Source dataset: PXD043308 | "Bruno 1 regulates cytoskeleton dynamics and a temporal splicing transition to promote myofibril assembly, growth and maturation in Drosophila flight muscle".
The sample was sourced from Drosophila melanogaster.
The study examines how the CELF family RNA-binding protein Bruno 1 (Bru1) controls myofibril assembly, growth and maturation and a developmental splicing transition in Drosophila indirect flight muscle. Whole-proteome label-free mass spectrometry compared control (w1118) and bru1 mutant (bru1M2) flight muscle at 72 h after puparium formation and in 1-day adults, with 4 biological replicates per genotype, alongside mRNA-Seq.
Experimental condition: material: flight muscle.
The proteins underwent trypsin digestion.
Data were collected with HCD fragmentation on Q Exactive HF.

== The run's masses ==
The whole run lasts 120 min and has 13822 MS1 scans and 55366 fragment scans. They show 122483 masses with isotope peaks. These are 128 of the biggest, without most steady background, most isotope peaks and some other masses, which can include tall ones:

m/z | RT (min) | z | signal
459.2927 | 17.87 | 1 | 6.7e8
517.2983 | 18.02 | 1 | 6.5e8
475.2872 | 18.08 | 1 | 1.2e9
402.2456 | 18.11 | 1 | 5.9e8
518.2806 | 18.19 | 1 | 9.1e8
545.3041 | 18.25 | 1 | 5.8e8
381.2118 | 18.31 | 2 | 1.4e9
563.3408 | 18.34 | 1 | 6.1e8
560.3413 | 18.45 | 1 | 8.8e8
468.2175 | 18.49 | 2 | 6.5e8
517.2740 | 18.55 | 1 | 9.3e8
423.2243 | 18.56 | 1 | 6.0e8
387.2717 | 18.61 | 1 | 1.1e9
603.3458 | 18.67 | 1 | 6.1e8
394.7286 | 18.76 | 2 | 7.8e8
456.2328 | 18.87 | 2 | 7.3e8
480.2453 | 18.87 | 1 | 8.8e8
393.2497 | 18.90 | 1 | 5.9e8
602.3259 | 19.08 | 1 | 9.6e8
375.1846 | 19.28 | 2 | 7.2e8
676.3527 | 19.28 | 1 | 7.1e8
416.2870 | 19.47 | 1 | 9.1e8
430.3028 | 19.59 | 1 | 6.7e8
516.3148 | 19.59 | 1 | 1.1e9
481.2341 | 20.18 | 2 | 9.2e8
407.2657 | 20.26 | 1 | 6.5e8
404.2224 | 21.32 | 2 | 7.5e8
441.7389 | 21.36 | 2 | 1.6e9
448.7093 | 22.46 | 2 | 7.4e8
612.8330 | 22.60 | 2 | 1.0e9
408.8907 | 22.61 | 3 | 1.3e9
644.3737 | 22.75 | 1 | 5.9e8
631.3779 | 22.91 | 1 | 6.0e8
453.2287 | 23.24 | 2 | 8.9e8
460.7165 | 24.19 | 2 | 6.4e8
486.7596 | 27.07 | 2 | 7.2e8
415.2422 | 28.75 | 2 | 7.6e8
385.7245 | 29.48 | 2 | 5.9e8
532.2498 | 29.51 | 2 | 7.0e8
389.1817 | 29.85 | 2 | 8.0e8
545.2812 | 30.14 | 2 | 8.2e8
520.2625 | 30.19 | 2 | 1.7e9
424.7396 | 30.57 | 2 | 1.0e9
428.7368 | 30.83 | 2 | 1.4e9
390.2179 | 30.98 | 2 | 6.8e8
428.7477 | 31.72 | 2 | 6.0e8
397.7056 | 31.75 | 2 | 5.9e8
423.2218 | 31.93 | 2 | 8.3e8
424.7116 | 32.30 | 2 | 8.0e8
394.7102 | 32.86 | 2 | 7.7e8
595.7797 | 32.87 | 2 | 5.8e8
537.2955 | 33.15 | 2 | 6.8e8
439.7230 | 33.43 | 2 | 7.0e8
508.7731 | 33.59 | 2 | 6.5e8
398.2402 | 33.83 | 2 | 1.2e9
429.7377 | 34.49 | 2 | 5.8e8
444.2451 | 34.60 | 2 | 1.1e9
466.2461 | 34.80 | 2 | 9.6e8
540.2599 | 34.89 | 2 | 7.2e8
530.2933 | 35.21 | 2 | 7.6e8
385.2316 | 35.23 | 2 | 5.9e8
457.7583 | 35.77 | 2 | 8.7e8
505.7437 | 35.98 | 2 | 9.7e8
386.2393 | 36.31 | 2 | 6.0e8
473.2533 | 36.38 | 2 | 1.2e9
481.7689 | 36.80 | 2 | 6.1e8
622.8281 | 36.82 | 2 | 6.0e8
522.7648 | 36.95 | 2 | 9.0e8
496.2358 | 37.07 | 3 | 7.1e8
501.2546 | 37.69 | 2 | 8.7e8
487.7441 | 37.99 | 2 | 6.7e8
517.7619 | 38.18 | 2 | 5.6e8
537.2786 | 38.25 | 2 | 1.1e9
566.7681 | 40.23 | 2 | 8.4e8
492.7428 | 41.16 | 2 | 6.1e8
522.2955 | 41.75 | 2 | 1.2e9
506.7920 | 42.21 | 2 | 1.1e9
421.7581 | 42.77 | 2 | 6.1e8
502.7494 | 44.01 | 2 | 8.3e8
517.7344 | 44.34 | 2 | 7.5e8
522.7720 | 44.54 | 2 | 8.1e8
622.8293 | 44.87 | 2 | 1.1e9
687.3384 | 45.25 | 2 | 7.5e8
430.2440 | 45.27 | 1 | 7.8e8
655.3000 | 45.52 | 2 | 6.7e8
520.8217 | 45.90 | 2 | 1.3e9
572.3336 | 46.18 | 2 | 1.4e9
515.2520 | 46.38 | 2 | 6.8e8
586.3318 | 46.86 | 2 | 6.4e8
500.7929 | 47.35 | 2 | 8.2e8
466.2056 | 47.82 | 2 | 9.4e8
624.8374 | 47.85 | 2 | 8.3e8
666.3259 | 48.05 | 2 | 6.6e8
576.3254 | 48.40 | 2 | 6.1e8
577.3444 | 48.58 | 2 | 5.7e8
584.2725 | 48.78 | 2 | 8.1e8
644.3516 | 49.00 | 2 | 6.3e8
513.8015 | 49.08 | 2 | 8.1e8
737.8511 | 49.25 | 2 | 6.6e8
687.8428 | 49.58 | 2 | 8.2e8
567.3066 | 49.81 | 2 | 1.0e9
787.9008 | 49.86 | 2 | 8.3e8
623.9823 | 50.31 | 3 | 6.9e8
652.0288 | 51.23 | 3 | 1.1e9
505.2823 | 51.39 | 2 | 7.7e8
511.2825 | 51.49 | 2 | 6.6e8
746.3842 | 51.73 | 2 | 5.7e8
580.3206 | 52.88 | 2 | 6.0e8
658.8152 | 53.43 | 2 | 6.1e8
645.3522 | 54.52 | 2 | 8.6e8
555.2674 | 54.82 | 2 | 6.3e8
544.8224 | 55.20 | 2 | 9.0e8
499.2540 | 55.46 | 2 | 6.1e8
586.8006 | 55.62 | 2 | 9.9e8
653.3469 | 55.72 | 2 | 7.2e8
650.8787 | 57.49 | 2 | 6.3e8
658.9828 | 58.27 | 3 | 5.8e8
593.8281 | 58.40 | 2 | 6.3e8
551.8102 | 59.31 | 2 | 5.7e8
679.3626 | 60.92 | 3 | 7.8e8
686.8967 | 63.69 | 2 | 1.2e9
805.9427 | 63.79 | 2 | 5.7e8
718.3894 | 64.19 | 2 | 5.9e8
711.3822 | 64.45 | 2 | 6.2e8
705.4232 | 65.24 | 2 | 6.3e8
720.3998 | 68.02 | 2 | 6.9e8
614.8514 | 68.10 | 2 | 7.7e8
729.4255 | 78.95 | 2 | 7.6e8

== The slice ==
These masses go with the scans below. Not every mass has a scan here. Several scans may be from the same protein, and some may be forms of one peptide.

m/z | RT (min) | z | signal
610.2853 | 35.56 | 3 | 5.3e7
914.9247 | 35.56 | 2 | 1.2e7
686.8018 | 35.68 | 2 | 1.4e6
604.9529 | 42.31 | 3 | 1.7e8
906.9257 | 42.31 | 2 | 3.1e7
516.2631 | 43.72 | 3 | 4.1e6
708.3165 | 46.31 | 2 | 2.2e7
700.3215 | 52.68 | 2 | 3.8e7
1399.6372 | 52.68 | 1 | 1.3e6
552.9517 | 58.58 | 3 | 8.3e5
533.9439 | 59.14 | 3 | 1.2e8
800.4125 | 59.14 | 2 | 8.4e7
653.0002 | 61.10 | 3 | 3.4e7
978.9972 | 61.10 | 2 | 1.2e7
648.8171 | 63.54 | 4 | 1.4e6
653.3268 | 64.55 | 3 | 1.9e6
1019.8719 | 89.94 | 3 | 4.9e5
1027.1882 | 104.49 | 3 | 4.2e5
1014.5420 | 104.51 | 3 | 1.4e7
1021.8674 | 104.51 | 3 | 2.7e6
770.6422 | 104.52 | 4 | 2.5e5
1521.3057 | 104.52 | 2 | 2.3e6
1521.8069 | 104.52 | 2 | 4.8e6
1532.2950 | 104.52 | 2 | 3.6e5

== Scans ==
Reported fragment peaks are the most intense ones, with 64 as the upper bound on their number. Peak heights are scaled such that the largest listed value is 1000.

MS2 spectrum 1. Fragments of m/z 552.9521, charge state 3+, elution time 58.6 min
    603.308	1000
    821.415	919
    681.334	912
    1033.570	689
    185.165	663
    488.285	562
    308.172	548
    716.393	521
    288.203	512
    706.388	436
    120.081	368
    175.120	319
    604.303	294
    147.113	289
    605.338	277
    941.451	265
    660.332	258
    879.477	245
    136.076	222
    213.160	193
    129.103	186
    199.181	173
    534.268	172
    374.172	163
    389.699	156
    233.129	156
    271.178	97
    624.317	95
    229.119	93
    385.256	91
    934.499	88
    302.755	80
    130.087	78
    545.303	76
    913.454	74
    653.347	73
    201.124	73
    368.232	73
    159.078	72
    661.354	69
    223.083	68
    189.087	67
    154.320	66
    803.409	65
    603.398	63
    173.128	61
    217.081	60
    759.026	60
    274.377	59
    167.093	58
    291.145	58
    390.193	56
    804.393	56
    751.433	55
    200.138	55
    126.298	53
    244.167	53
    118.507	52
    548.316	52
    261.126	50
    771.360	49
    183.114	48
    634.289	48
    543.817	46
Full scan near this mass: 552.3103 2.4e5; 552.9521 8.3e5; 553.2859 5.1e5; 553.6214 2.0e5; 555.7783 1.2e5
Peptide: IH[Carbamidomethyl]PEFPYIDAEIR - tentative; else [Carbamidomethyl]-IHPEFPYIDAEIR - speculative
Source protein: Glycerol-3-phosphate dehydrogenase (Gpo1, Q7K569), if the peptide is right
Peak labels (first sequence): 120.081 is F immonium, 136.076 is Y immonium, 175.120 is y1, 201.124 is internal-ID-CO, 229.119 is internal-ID, 233.129 is internal-PY-CO, 261.126 is internal-PY, 271.178 is y2-NH3, 288.203 is y2, 308.172 is b2, 374.172 is internal-PEF, 389.699 is b6²⁺, 488.285 is y4, 534.268 is b4, 603.308 is y5, 634.289 is internal-PEFPY, 681.334 is b5, 716.393 is y6, 913.454 is a7, 941.451 is b7

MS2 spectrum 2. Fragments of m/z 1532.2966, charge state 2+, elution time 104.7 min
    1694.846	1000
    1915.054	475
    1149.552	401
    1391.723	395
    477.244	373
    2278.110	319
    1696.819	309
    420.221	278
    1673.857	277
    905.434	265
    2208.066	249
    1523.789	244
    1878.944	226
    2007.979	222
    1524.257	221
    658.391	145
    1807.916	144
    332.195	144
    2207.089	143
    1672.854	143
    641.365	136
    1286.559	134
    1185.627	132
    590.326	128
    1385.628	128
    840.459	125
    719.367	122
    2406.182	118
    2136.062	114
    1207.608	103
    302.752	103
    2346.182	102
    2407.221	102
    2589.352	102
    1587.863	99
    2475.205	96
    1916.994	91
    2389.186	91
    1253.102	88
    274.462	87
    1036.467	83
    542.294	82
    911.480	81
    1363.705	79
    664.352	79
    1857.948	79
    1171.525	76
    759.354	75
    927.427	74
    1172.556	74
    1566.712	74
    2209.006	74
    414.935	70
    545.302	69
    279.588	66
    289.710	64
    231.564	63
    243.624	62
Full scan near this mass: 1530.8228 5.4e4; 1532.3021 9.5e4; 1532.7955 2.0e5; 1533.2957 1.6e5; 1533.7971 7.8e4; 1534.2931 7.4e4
Peptide: LAFLNVQAAQEALPVIVDIMGEELGWSK plus a sodium ion in place of a proton (+21.982 Da), site not determined - good
Source protein: Glycerol-3-phosphate dehydrogenase (Gpo1, Q7K569)
Peak labels: 332.195 is b3, 420.221 is y3, 477.244 is y4, 542.294 is b5-NH3, 590.326 is y5, 641.365 is b6-NH3, 658.391 is b6, 719.367 is y6, 840.459 is b8-NH3, 905.434 is y8, 911.480 is b9-NH3, 1036.467 is y9, 1149.552 is y10, 1185.627 is b11, 1286.559 is y11, 1385.628 is y12, 1523.789 is precursor-NH3²⁺, 1694.846 is y15, 1807.916 is y16, 1878.944 is y17, 2007.979 is y18, 2136.062 is y19, 2207.089 is y20, 2278.110 is y21, 2389.186 is y22-NH3, 2406.182 is y22

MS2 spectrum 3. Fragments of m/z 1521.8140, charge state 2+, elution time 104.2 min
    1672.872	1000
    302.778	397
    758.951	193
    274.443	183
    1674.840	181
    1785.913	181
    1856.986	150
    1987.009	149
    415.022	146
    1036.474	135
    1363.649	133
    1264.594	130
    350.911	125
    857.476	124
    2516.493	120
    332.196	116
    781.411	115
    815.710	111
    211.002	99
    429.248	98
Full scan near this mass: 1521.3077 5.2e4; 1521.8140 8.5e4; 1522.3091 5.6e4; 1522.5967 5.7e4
Peptide: LAFLNVQAAQEALPVIVDIMGEELGWSK via the M+1 peak - good
Source protein: Glycerol-3-phosphate dehydrogenase (Gpo1, Q7K569)
Peak labels: 332.196 is b3, 857.476 is b8, 1036.474 is y9, 1264.594 is y11, 1363.649 is y12, 1672.872 is y15, 1785.913 is y16, 1856.986 is y17

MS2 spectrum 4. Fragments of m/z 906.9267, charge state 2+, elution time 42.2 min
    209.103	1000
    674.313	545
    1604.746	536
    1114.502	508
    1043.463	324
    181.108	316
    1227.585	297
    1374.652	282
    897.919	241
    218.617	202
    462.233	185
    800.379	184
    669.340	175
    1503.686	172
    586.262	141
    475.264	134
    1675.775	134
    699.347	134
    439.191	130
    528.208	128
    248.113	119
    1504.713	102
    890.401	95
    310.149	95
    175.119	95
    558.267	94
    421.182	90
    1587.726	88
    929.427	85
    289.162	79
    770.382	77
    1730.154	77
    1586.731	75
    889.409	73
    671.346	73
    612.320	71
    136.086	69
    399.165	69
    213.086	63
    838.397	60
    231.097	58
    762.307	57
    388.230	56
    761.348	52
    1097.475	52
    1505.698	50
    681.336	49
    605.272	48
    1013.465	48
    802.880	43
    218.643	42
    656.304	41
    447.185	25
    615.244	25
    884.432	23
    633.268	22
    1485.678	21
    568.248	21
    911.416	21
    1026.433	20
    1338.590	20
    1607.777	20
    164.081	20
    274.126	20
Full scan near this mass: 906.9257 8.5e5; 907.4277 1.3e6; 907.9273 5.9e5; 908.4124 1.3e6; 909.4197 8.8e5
Peptide: HATEFLANEMGHSVNR - firm
Source protein: Glycerol-3-phosphate dehydrogenase (Gpo1, Q7K569)
Peak labels: 175.119 is y1, 181.108 is a2, 209.103 is b2, 213.086 is internal-TE-H2O, 231.097 is internal-TE, 289.162 is y2, 310.149 is b3, 388.230 is y3, 421.182 is b4-H2O, 439.191 is b4, 475.264 is y4, 558.267 is a5, 568.248 is b5-H2O, 586.262 is b5, 612.320 is y5, 669.340 is y6, 671.346 is a6, 681.336 is b6-H2O, 699.347 is b6, 770.382 is b7, 800.379 is y7, 802.880 is y14²⁺, 838.397 is y15²⁺, 884.432 is b8, 897.919 is precursor-H2O²⁺, 911.416 is y8-H2O, 929.427 is y8, 1013.465 is b9, 1026.433 is y9-NH3, 1043.463 is y9, 1097.475 is y10-NH3, 1114.502 is y10, 1227.585 is y11, 1338.590 is b12, 1374.652 is y12, 1485.678 is y13-H2O, 1503.686 is y13, 1586.731 is y14-H2O, 1587.726 is y14-NH3, 1604.746 is y14, 1675.775 is y15

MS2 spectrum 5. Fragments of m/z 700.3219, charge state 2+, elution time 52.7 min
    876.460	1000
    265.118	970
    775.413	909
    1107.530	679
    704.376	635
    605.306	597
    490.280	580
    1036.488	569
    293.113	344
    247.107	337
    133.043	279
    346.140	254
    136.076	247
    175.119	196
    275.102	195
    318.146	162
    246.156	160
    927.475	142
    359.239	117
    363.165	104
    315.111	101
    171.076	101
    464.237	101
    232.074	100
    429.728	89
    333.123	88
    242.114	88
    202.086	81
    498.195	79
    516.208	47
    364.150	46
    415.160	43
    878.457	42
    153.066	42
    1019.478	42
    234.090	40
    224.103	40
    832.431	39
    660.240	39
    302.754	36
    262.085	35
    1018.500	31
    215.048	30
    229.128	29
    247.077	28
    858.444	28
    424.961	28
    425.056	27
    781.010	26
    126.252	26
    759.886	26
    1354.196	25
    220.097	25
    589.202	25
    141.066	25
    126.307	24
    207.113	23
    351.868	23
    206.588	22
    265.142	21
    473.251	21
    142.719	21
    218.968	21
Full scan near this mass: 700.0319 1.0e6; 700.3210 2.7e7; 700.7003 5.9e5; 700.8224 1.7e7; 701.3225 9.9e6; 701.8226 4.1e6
Peptide: EYAC[Carbamidomethyl]TAVDMIAR - firm
Source protein: Glycerol-3-phosphate dehydrogenase (Gpo1, Q7K569)
Peak labels: 133.043 is C(cam) immonium, 136.076 is Y immonium, 175.119 is y1, 229.128 is y2-NH3, 232.074 is internal-AC[Carbamidomethyl], 234.090 is internal-C[Carbamidomethyl]T-CO, 246.156 is y2, 247.077 is internal-DM, 262.085 is internal-C[Carbamidomethyl]T, 265.118 is a2, 275.102 is b2-H2O, 293.113 is b2, 315.111 is internal-AC[Carbamidomethyl]T-H2O, 333.123 is internal-AC[Carbamidomethyl]T, 346.140 is b3-H2O, 359.239 is y3, 364.150 is b3, 429.728 is y8-H2O²⁺, 473.251 is y4-NH3, 490.280 is y4, 605.306 is y5, 704.376 is y6, 775.413 is y7, 858.444 is y8-H2O, 876.460 is y8, 1036.488 is y9, 1107.530 is y10

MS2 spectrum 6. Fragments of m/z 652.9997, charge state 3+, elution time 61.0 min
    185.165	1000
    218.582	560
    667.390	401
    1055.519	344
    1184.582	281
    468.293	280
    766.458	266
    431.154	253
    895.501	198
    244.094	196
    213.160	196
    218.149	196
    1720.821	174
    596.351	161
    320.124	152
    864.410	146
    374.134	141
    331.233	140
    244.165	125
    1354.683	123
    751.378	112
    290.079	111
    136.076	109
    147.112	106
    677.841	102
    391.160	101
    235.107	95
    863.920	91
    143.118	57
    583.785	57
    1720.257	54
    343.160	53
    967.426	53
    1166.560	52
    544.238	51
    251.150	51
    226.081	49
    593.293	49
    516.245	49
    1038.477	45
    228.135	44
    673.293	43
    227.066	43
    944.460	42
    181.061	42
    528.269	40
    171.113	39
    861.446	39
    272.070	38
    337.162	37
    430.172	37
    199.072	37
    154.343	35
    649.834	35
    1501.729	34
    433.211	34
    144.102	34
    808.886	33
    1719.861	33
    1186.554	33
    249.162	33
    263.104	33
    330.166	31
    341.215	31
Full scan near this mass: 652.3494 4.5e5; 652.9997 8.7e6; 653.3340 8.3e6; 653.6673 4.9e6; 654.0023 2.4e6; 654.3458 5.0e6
Peptide: LVQDFGLEC[Carbamidomethyl]EVAQHLAK - firm
Source protein: Glycerol-3-phosphate dehydrogenase (Gpo1, Q7K569)
Peak labels: 143.118 is internal-GL-CO, 147.112 is y1, 171.113 is internal-GL, 185.165 is a2, 213.160 is b2, 218.149 is y2, 228.135 is internal-VQ, 235.107 is internal-DF-CO, 244.094 is internal-QD, 251.150 is internal-HL, 263.104 is internal-DF, 272.070 is internal-EC[Carbamidomethyl]-H2O, 290.079 is internal-EC[Carbamidomethyl], 320.124 is internal-DFG, 331.233 is y3, 337.162 is internal-AQH, 341.215 is b3, 343.160 is internal-VQD, 391.160 is internal-QDF, 433.211 is internal-DFGL, 468.293 is y4, 528.269 is y9²⁺, 583.785 is y10-H2O²⁺, 596.351 is y5, 667.390 is y6, 677.841 is y12²⁺, 751.378 is y13²⁺, 766.458 is y7, 808.886 is y14²⁺, 863.920 is y15-H2O²⁺, 864.410 is y15-NH3²⁺, 895.501 is y8, 1055.519 is y9, 1166.560 is y10-H2O, 1184.582 is y10, 1354.683 is y12, 1501.729 is y13

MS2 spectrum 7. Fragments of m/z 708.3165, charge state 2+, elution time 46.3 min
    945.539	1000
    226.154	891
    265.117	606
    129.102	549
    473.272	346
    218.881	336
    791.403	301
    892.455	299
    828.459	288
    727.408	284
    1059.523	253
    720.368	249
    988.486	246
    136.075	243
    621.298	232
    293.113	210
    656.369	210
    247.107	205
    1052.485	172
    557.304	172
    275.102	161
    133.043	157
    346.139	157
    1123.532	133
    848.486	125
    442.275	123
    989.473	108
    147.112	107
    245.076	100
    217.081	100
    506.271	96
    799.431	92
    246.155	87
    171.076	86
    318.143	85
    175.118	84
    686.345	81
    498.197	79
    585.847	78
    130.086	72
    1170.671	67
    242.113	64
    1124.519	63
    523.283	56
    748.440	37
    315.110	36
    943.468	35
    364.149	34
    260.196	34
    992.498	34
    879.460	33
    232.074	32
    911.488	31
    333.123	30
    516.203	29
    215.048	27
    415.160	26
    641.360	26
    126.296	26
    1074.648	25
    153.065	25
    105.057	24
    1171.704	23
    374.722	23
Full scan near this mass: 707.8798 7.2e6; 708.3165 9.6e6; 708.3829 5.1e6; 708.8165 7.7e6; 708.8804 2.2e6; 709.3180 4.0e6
Relative to scan 5, the neutral mass is about 15.99 Da heavier. Recurring here: that scan's b2, b3, y1 and y2. Moved by the same mass: that scan's y4 to 506.271, y5 to 621.298, y6 to 720.368, y7 to 791.403, y8 to 892.455.
Peptide: EYAC[Carbamidomethyl]TAVDM[Oxidation]IAR - firm
Source protein: Glycerol-3-phosphate dehydrogenase (Gpo1, Q7K569)
Peak labels: 133.043 is C(cam) immonium, 136.075 is Y immonium, 175.118 is y1, 246.155 is y2, 265.117 is a2, 275.102 is b2-H2O, 293.113 is b2, 315.110 is internal-AC[Carbamidomethyl]T-H2O, 333.123 is internal-AC[Carbamidomethyl]T, 346.139 is b3-H2O, 364.149 is b3, 442.275 is y4-CH4SO, 506.271 is y4, 557.304 is y5-CH4SO, 621.298 is y5, 656.369 is y6-CH4SO, 720.368 is y6, 727.408 is y7-CH4SO, 791.403 is y7, 828.459 is y8-CH4SO, 892.455 is y8, 988.486 is y9-CH4SO, 1052.485 is y9, 1059.523 is y10-CH4SO, 1123.532 is y10

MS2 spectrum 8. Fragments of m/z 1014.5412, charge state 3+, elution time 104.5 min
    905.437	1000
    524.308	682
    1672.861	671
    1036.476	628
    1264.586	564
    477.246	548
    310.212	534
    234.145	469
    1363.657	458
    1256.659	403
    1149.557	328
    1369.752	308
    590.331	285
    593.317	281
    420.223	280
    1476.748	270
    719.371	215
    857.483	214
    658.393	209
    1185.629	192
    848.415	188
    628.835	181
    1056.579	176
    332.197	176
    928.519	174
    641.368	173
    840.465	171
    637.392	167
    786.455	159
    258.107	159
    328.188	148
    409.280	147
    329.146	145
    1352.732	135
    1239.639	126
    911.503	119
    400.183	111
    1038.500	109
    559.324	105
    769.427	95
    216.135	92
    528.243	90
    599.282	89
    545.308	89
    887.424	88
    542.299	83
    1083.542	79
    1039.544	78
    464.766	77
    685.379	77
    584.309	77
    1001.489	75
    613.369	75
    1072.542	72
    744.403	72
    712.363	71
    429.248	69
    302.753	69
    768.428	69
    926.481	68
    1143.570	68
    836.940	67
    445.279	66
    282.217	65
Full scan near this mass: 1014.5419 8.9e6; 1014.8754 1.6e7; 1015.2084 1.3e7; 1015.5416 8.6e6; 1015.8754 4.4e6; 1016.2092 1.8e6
Relative to scan 2, this peptide measures about 21.98 Da lighter. Recurring here: scan 2's b11, y3, y4, y5, y6, y8, y9 and y10. Moved by the same mass: scan 2's y11 to 1264.586, y12 to 1363.657, y15 to 1672.861.
Peptide: LAFLNVQAAQEALPVIVDIMGEELGWSK - firm
Source protein: Glycerol-3-phosphate dehydrogenase (Gpo1, Q7K569)
Peak labels: 216.135 is y2-H2O, 234.145 is y2, 258.107 is internal-QE, 310.212 is internal-LPV, 328.188 is internal-IVD, 329.146 is internal-AQE, 332.197 is b3, 400.183 is internal-AAQE, 409.280 is internal-PVIV, 420.223 is y3, 445.279 is b4, 477.246 is y4, 524.308 is internal-PVIVD, 542.299 is b5-NH3, 559.324 is b5, 590.331 is y5, 637.392 is internal-PVIVDI, 641.368 is b6-NH3, 658.393 is b6, 719.371 is y6, 769.427 is b7-NH3, 786.455 is b7, 836.940 is y15²⁺, 840.465 is b8-NH3, 848.415 is y7, 857.483 is b8, 887.424 is y8-H2O, 905.437 is y8, 911.503 is b9-NH3, 928.519 is b9, 1036.476 is y9, 1039.544 is b10-NH3, 1056.579 is b10, 1149.557 is y10, 1185.629 is b11, 1239.639 is b12-NH3, 1256.659 is b12, 1264.586 is y11, 1352.732 is b13-NH3, 1363.657 is y12, 1369.752 is b13, 1476.748 is y13, 1672.861 is y15

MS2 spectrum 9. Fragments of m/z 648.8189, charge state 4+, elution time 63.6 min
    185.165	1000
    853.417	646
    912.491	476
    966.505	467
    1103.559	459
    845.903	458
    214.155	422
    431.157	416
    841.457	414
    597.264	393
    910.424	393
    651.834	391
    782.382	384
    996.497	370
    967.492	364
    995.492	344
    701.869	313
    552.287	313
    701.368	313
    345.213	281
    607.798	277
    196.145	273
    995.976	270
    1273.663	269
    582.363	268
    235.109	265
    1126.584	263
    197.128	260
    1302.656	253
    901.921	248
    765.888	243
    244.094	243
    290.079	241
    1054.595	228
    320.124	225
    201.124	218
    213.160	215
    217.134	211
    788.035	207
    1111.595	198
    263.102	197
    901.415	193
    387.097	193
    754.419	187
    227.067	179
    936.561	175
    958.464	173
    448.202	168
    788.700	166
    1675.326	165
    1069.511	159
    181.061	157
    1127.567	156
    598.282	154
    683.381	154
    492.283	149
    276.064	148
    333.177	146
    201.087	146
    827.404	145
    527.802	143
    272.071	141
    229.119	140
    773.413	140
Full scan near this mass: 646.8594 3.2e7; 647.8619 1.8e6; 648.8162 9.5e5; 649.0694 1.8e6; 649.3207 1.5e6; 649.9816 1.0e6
Against scan 6, this peptide measures about 635.27 Da heavier. Shared peaks include scan 6's b2. Moved by the same mass: scan 6's y1 to 782.382 (y6 here), y2 to 853.417 (y7 here), y3 to 966.505 (y8 here), y4 to 1103.559 (y9 here), y6 to 1302.656 (y11 here).
Peptide: LVQDFGLEC[Carbamidomethyl]EVAQHLAK[Carbamidomethyl]SYGDR - good
Source protein: Glycerol-3-phosphate dehydrogenase (Gpo1, Q7K569)
Peak labels: 185.165 is a2, 201.124 is internal-EV-CO, 213.160 is b2, 229.119 is internal-EV, 235.109 is internal-DF-CO, 244.094 is internal-QD, 263.102 is internal-DF, 272.071 is internal-EC[Carbamidomethyl]-H2O, 290.079 is internal-EC[Carbamidomethyl], 320.124 is internal-DFG, 552.287 is y9²⁺, 597.264 is y5, 607.798 is y10-NH3²⁺, 651.834 is y11²⁺, 701.368 is y12²⁺, 701.869 is y12²⁺ isotope, 765.888 is y13²⁺, 773.413 is b7, 782.382 is y6, 845.903 is y14²⁺, 853.417 is y7, 901.415 is y15-H2O²⁺, 901.921 is y15-NH3²⁺, 910.424 is y15²⁺, 958.464 is y16-NH3²⁺, 966.505 is y8, 1103.559 is y9, 1302.656 is y11

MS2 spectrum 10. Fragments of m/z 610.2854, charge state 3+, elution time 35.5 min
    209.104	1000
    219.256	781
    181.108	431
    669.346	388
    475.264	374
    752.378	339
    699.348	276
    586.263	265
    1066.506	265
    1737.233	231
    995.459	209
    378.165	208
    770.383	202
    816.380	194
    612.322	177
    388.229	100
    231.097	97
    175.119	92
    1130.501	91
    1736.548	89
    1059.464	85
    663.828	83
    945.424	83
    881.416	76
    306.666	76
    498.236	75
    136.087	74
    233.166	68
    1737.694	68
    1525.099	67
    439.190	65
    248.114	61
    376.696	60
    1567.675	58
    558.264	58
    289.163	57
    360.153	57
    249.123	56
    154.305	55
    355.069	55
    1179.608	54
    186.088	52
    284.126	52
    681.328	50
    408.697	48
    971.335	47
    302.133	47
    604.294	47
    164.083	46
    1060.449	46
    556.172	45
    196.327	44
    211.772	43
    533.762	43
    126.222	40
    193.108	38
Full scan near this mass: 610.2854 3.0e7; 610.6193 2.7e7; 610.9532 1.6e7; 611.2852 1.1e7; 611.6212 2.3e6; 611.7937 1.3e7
Relative to scan 4, the neutral mass is about 16.00 Da heavier. Shared peaks include that scan's b6, b7, y1, y2, y3, y4, y5 and y6. Moved by the same mass: scan 4's y7 to 816.380, y8 to 945.424, y9 to 1059.464, y10 to 1130.501.
Peptide: HATEFLANEM[Oxidation]GHSVNR - firm
Source protein: Glycerol-3-phosphate dehydrogenase (Gpo1, Q7K569)
Peak labels: 175.119 is y1, 181.108 is a2, 186.088 is internal-AN, 209.104 is b2, 231.097 is internal-TE, 284.126 is internal-ATE-H2O, 289.163 is y2, 302.133 is internal-ATE, 306.666 is y5²⁺, 360.153 is internal-TEF-H2O, 376.696 is y7-CH4SO²⁺, 378.165 is internal-TEF, 388.229 is y3, 408.697 is y7²⁺, 439.190 is b4, 475.264 is y4, 498.236 is b9-H2O²⁺, 558.264 is a5, 586.263 is b5, 612.322 is y5, 669.346 is y6, 699.348 is b6, 752.378 is b7-H2O, 770.383 is b7, 816.380 is y7, 945.424 is y8, 995.459 is b9-H2O, 1059.464 is y9, 1066.506 is y10-CH4SO, 1130.501 is y10

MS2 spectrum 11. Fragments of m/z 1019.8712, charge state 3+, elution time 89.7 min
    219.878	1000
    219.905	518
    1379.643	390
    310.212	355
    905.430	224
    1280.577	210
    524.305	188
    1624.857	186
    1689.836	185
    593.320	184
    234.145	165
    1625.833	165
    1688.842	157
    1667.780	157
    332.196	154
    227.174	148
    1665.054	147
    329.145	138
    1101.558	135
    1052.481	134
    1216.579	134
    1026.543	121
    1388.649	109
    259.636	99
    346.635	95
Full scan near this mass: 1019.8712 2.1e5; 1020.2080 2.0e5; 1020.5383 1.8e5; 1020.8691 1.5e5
Against scan 8, the neutral mass is about 15.99 Da heavier. Recurring here: that scan's b3, y2 and y8. Moved by the same mass: that scan's y11 to 1280.577, y12 to 1379.643, y15 to 1688.842.
Peptide: LAFLNVQAAQEALPVIVDIM[Oxidation]GEELGWSK - good
Source protein: Glycerol-3-phosphate dehydrogenase (Gpo1, Q7K569)
Peak labels: 234.145 is y2, 310.212 is internal-LPV, 329.145 is internal-AQE, 332.196 is b3, 524.305 is internal-PVIVD, 905.430 is y8, 1101.558 is y10-CH4SO, 1216.579 is y11-CH4SO, 1280.577 is y11, 1379.643 is y12, 1624.857 is y15-CH4SO, 1688.842 is y15, 1689.836 is y15 isotope

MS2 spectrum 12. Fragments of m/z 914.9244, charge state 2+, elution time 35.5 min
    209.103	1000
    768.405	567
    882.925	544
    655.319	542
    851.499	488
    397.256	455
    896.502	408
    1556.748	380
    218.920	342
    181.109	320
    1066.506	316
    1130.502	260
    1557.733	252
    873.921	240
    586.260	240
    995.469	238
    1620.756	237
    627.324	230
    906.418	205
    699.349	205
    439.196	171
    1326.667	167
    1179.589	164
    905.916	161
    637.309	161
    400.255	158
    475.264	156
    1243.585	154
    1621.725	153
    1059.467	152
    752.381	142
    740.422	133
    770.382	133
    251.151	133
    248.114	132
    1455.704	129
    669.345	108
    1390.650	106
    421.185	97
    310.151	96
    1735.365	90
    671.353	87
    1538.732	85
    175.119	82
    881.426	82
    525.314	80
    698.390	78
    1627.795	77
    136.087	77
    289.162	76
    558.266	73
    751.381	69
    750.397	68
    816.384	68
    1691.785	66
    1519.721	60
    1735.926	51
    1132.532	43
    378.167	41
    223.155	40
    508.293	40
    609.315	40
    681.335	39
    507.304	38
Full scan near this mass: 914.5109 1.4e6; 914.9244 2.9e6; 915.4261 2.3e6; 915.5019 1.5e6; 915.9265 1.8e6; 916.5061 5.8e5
Same neutral mass as scan 10, at another charge and at about the same time. The peaks in common include scan 10's b7, y1, y2, y4, y6, y7, y9 and y10.
Peptide: HATEFLANEM[Oxidation]GHSVNR - firm
Source protein: Glycerol-3-phosphate dehydrogenase (Gpo1, Q7K569)
Peak labels: 175.119 is y1, 181.109 is a2, 209.103 is b2, 289.162 is y2, 310.151 is b3, 378.167 is internal-TEF, 421.185 is b4-H2O, 439.196 is b4, 475.264 is y4, 558.266 is a5, 586.260 is b5, 669.345 is y6, 671.353 is a6, 681.335 is b6-H2O, 699.349 is b6, 752.381 is b7-H2O, 770.382 is b7, 816.384 is y7, 881.426 is y8-CH4SO, 882.925 is precursor-CH4SO²⁺, 905.916 is precursor-H2O²⁺, 906.418 is precursor-NH3²⁺, 995.469 is b9-H2O, 1059.467 is y9, 1066.506 is y10-CH4SO, 1130.502 is y10, 1179.589 is y11-CH4SO, 1243.585 is y11, 1390.650 is y12, 1455.704 is y13-CH4SO, 1556.748 is y14-CH4SO, 1620.756 is y14, 1627.795 is y15-CH4SO, 1691.785 is y15

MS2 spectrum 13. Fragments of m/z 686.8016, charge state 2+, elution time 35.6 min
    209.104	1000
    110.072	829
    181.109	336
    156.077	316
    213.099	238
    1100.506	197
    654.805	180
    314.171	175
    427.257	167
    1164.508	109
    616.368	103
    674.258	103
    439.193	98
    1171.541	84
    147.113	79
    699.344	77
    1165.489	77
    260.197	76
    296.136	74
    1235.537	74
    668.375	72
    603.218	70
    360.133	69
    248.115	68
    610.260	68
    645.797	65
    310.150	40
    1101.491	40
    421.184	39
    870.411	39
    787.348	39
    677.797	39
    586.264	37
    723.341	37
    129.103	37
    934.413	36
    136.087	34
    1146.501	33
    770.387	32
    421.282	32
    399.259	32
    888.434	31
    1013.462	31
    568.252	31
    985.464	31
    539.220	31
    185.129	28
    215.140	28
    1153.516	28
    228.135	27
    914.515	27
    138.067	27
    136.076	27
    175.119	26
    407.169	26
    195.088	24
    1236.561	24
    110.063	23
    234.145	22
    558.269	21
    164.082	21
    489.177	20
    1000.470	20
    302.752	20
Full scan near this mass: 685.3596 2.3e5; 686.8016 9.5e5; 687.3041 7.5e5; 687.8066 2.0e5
Against scan 12, the neutral mass is about 456.25 Da lighter. Recurring here: that scan's b2, b3, b4, b5, b6 and b7. Moved by the same mass: scan 12's y6 to 213.099 (y2 here), y7 to 360.133 (y3 here), y9 to 603.218 (y5 here), y10 to 674.258 (y6 here), y11 to 787.348 (y7 here).
Peptide: HATEFLANEM[Oxidation]GH - firm
Source protein: Glycerol-3-phosphate dehydrogenase (Gpo1, Q7K569)
Peak labels: 110.072 is H immonium, 138.067 is y1-H2O, 156.077 is y1, 181.109 is a2, 185.129 is internal-LA, 195.088 is y2-H2O, 209.104 is b2, 213.099 is y2, 296.136 is y3-CH4SO, 310.150 is b3, 360.133 is y3, 421.184 is b4-H2O, 439.193 is b4, 489.177 is y4, 539.220 is y5-CH4SO, 558.269 is a5, 568.252 is b5-H2O, 586.264 is b5, 603.218 is y5, 610.260 is y6-CH4SO, 654.805 is precursor-CH4SO²⁺, 674.258 is y6, 677.797 is precursor-H2O²⁺, 699.344 is b6, 723.341 is y7-CH4SO, 770.387 is b7, 787.348 is y7, 870.411 is y8-CH4SO, 934.413 is y8, 1013.462 is b9, 1100.506 is y10-CH4SO, 1146.501 is y10-H2O, 1164.508 is y10, 1171.541 is y11-CH4SO, 1235.537 is y11

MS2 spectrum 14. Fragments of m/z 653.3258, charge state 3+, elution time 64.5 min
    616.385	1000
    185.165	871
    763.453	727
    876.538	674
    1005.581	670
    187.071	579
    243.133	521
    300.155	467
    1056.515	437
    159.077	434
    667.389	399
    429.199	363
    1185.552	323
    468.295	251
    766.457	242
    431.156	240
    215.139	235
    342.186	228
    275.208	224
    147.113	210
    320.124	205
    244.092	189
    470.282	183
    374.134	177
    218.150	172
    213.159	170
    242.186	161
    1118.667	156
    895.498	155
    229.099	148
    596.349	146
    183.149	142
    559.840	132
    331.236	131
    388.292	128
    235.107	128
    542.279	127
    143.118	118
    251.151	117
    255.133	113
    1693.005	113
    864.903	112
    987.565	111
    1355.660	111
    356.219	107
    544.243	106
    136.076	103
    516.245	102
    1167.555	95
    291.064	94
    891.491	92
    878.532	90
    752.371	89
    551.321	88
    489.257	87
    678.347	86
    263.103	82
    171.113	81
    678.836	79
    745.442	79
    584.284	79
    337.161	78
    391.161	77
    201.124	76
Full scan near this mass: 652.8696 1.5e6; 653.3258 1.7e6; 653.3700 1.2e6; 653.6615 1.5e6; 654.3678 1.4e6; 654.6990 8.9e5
Peptide: unassigned

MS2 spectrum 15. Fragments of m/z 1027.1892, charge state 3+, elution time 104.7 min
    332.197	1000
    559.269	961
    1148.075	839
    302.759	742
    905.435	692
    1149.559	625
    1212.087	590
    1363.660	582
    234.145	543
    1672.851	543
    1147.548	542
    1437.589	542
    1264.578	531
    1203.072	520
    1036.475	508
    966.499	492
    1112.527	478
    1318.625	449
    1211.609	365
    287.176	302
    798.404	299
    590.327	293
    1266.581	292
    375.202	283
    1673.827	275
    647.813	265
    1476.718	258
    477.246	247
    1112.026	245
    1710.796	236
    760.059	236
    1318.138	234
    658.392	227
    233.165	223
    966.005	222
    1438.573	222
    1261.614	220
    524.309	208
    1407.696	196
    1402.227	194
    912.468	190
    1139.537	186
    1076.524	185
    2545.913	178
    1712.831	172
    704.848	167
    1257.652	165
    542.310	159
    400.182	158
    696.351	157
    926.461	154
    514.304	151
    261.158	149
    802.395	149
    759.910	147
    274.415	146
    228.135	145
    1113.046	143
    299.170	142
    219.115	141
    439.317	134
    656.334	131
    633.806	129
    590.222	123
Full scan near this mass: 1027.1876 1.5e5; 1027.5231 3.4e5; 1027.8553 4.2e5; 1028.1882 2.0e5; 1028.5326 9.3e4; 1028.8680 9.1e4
Against scan 8, the neutral mass is about 37.94 Da heavier. The peaks in common include scan 8's y5, y8, y9, y10, y11, y12, y13 and y15. Moved by the same mass: scan 8's b13 to 1407.696.
Peptide: LAFLNVQAAQEALPVIVDIMGEELGWSK + a calcium ion in place of two protons (+37.947 Da) (site open) - good
Source protein: Glycerol-3-phosphate dehydrogenase (Gpo1, Q7K569)
Peak labels: 228.135 is internal-LN, 233.165 is internal-FL-CO, 234.145 is y2, 261.158 is internal-FL, 299.170 is internal-VQA, 332.197 is b3, 375.202 is internal-FLN, 477.246 is y4, 524.309 is internal-PVIVD, 590.327 is y5, 658.392 is b6, 905.435 is y8, 1036.475 is y9, 1076.524 is y19²⁺, 1112.026 is y20²⁺, 1112.527 is y20²⁺ isotope, 1147.548 is y21²⁺, 1149.559 is y10, 1203.072 is y22-NH3²⁺, 1264.578 is y11, 1318.138 is y24²⁺, 1363.660 is y12, 1407.696 is b13, 1476.718 is y13, 1672.851 is y15

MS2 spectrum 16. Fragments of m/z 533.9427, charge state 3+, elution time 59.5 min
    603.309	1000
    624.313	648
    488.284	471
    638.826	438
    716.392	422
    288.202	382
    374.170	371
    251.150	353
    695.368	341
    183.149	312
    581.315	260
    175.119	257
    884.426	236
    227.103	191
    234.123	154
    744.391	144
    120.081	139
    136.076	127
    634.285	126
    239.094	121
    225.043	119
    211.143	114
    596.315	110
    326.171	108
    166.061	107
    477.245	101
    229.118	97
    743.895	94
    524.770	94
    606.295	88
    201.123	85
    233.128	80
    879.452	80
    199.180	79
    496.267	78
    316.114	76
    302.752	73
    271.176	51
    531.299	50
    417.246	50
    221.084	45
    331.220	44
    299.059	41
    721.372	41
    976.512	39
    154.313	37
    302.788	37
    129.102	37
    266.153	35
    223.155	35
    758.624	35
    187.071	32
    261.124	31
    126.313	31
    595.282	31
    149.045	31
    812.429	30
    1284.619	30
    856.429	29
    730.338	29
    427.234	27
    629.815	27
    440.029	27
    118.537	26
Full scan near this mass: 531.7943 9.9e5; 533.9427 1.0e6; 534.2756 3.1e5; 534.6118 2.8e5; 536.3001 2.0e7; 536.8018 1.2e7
Peptide: IHPEFPYIDAEIR - firm
Source protein: Glycerol-3-phosphate dehydrogenase (Gpo1, Q7K569)
Peak labels: 120.081 is F immonium, 136.076 is Y immonium, 175.119 is y1, 187.071 is internal-DA, 201.123 is internal-ID-CO, 223.155 is a2, 227.103 is internal-PE, 229.118 is internal-ID, 233.128 is internal-PY-CO, 251.150 is b2, 261.124 is internal-PY, 271.176 is y2-NH3, 288.202 is y2, 316.114 is internal-DAE, 374.170 is internal-PEF, 417.246 is y3, 477.245 is b4, 488.284 is y4, 596.315 is a5, 603.309 is y5, 606.295 is b5-H2O, 624.313 is b5, 634.285 is internal-PEFPY, 716.392 is y6, 721.372 is b6, 856.429 is a7, 879.452 is y7, 884.426 is b7, 976.512 is y8

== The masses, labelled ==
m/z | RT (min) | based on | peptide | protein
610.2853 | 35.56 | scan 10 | HATEFLANEM[Oxidation]GHSVNR | Gpo1
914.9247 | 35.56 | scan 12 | HATEFLANEM[Oxidation]GHSVNR | Gpo1
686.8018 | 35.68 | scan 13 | HATEFLANEM[Oxidation]GH | Gpo1
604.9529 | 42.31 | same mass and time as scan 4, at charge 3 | HATEFLANEMGHSVNR | Gpo1
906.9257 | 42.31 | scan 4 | HATEFLANEMGHSVNR | Gpo1
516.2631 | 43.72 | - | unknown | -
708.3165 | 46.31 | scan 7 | EYAC[Carbamidomethyl]TAVDM[Oxidation]IAR | Gpo1
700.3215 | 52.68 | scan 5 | EYAC[Carbamidomethyl]TAVDMIAR | Gpo1
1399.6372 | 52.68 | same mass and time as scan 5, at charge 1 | EYAC[Carbamidomethyl]TAVDMIAR | Gpo1
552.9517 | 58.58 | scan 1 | IH[Carbamidomethyl]PEFPYIDAEIR (uncertain) | Gpo1, if the peptide is right
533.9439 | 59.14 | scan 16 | IHPEFPYIDAEIR | Gpo1
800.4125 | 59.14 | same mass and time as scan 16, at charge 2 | IHPEFPYIDAEIR | Gpo1
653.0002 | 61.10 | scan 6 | LVQDFGLEC[Carbamidomethyl]EVAQHLAK | Gpo1
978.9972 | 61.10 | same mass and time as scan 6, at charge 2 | LVQDFGLEC[Carbamidomethyl]EVAQHLAK | Gpo1
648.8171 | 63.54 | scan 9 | LVQDFGLEC[Carbamidomethyl]EVAQHLAK[Carbamidomethyl]SYGDR | Gpo1
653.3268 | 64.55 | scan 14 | unknown | -
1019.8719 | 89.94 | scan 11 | LAFLNVQAAQEALPVIVDIM[Oxidation]GEELGWSK | Gpo1
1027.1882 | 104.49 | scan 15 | LAFLNVQAAQEALPVIVDIMGEELGWSK with a calcium ion in place of two protons (+37.947 Da) (unlocalised) | Gpo1
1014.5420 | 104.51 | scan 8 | LAFLNVQAAQEALPVIVDIMGEELGWSK | Gpo1
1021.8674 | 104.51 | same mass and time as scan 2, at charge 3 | LAFLNVQAAQEALPVIVDIMGEELGWSK and a sodium ion in place of a proton (+21.982 Da), position not fixed by the fragments | Gpo1
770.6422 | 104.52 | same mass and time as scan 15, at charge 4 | LAFLNVQAAQEALPVIVDIMGEELGWSK, carrying a calcium ion in place of two protons (+37.947 Da) at an undetermined site | Gpo1
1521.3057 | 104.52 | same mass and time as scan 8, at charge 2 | LAFLNVQAAQEALPVIVDIMGEELGWSK | Gpo1
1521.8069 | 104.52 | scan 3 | LAFLNVQAAQEALPVIVDIMGEELGWSK via the M+1 peak | Gpo1
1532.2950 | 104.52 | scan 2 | LAFLNVQAAQEALPVIVDIMGEELGWSK plus a sodium ion in place of a proton (+21.982 Da), site not determined | Gpo1

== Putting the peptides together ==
- Scans 2, 3, 4, 5, 6, 7, 8, 9, 10, 11, 12, 13, 15 and 16: 7 peptides of Glycerol-3-phosphate dehydrogenase (Gpo1, Q7K569). These scans cover residues 478-499, 521-533, 538-549, 553-580 and 589-604 of its 724 residues. Scan 1 may belong here too.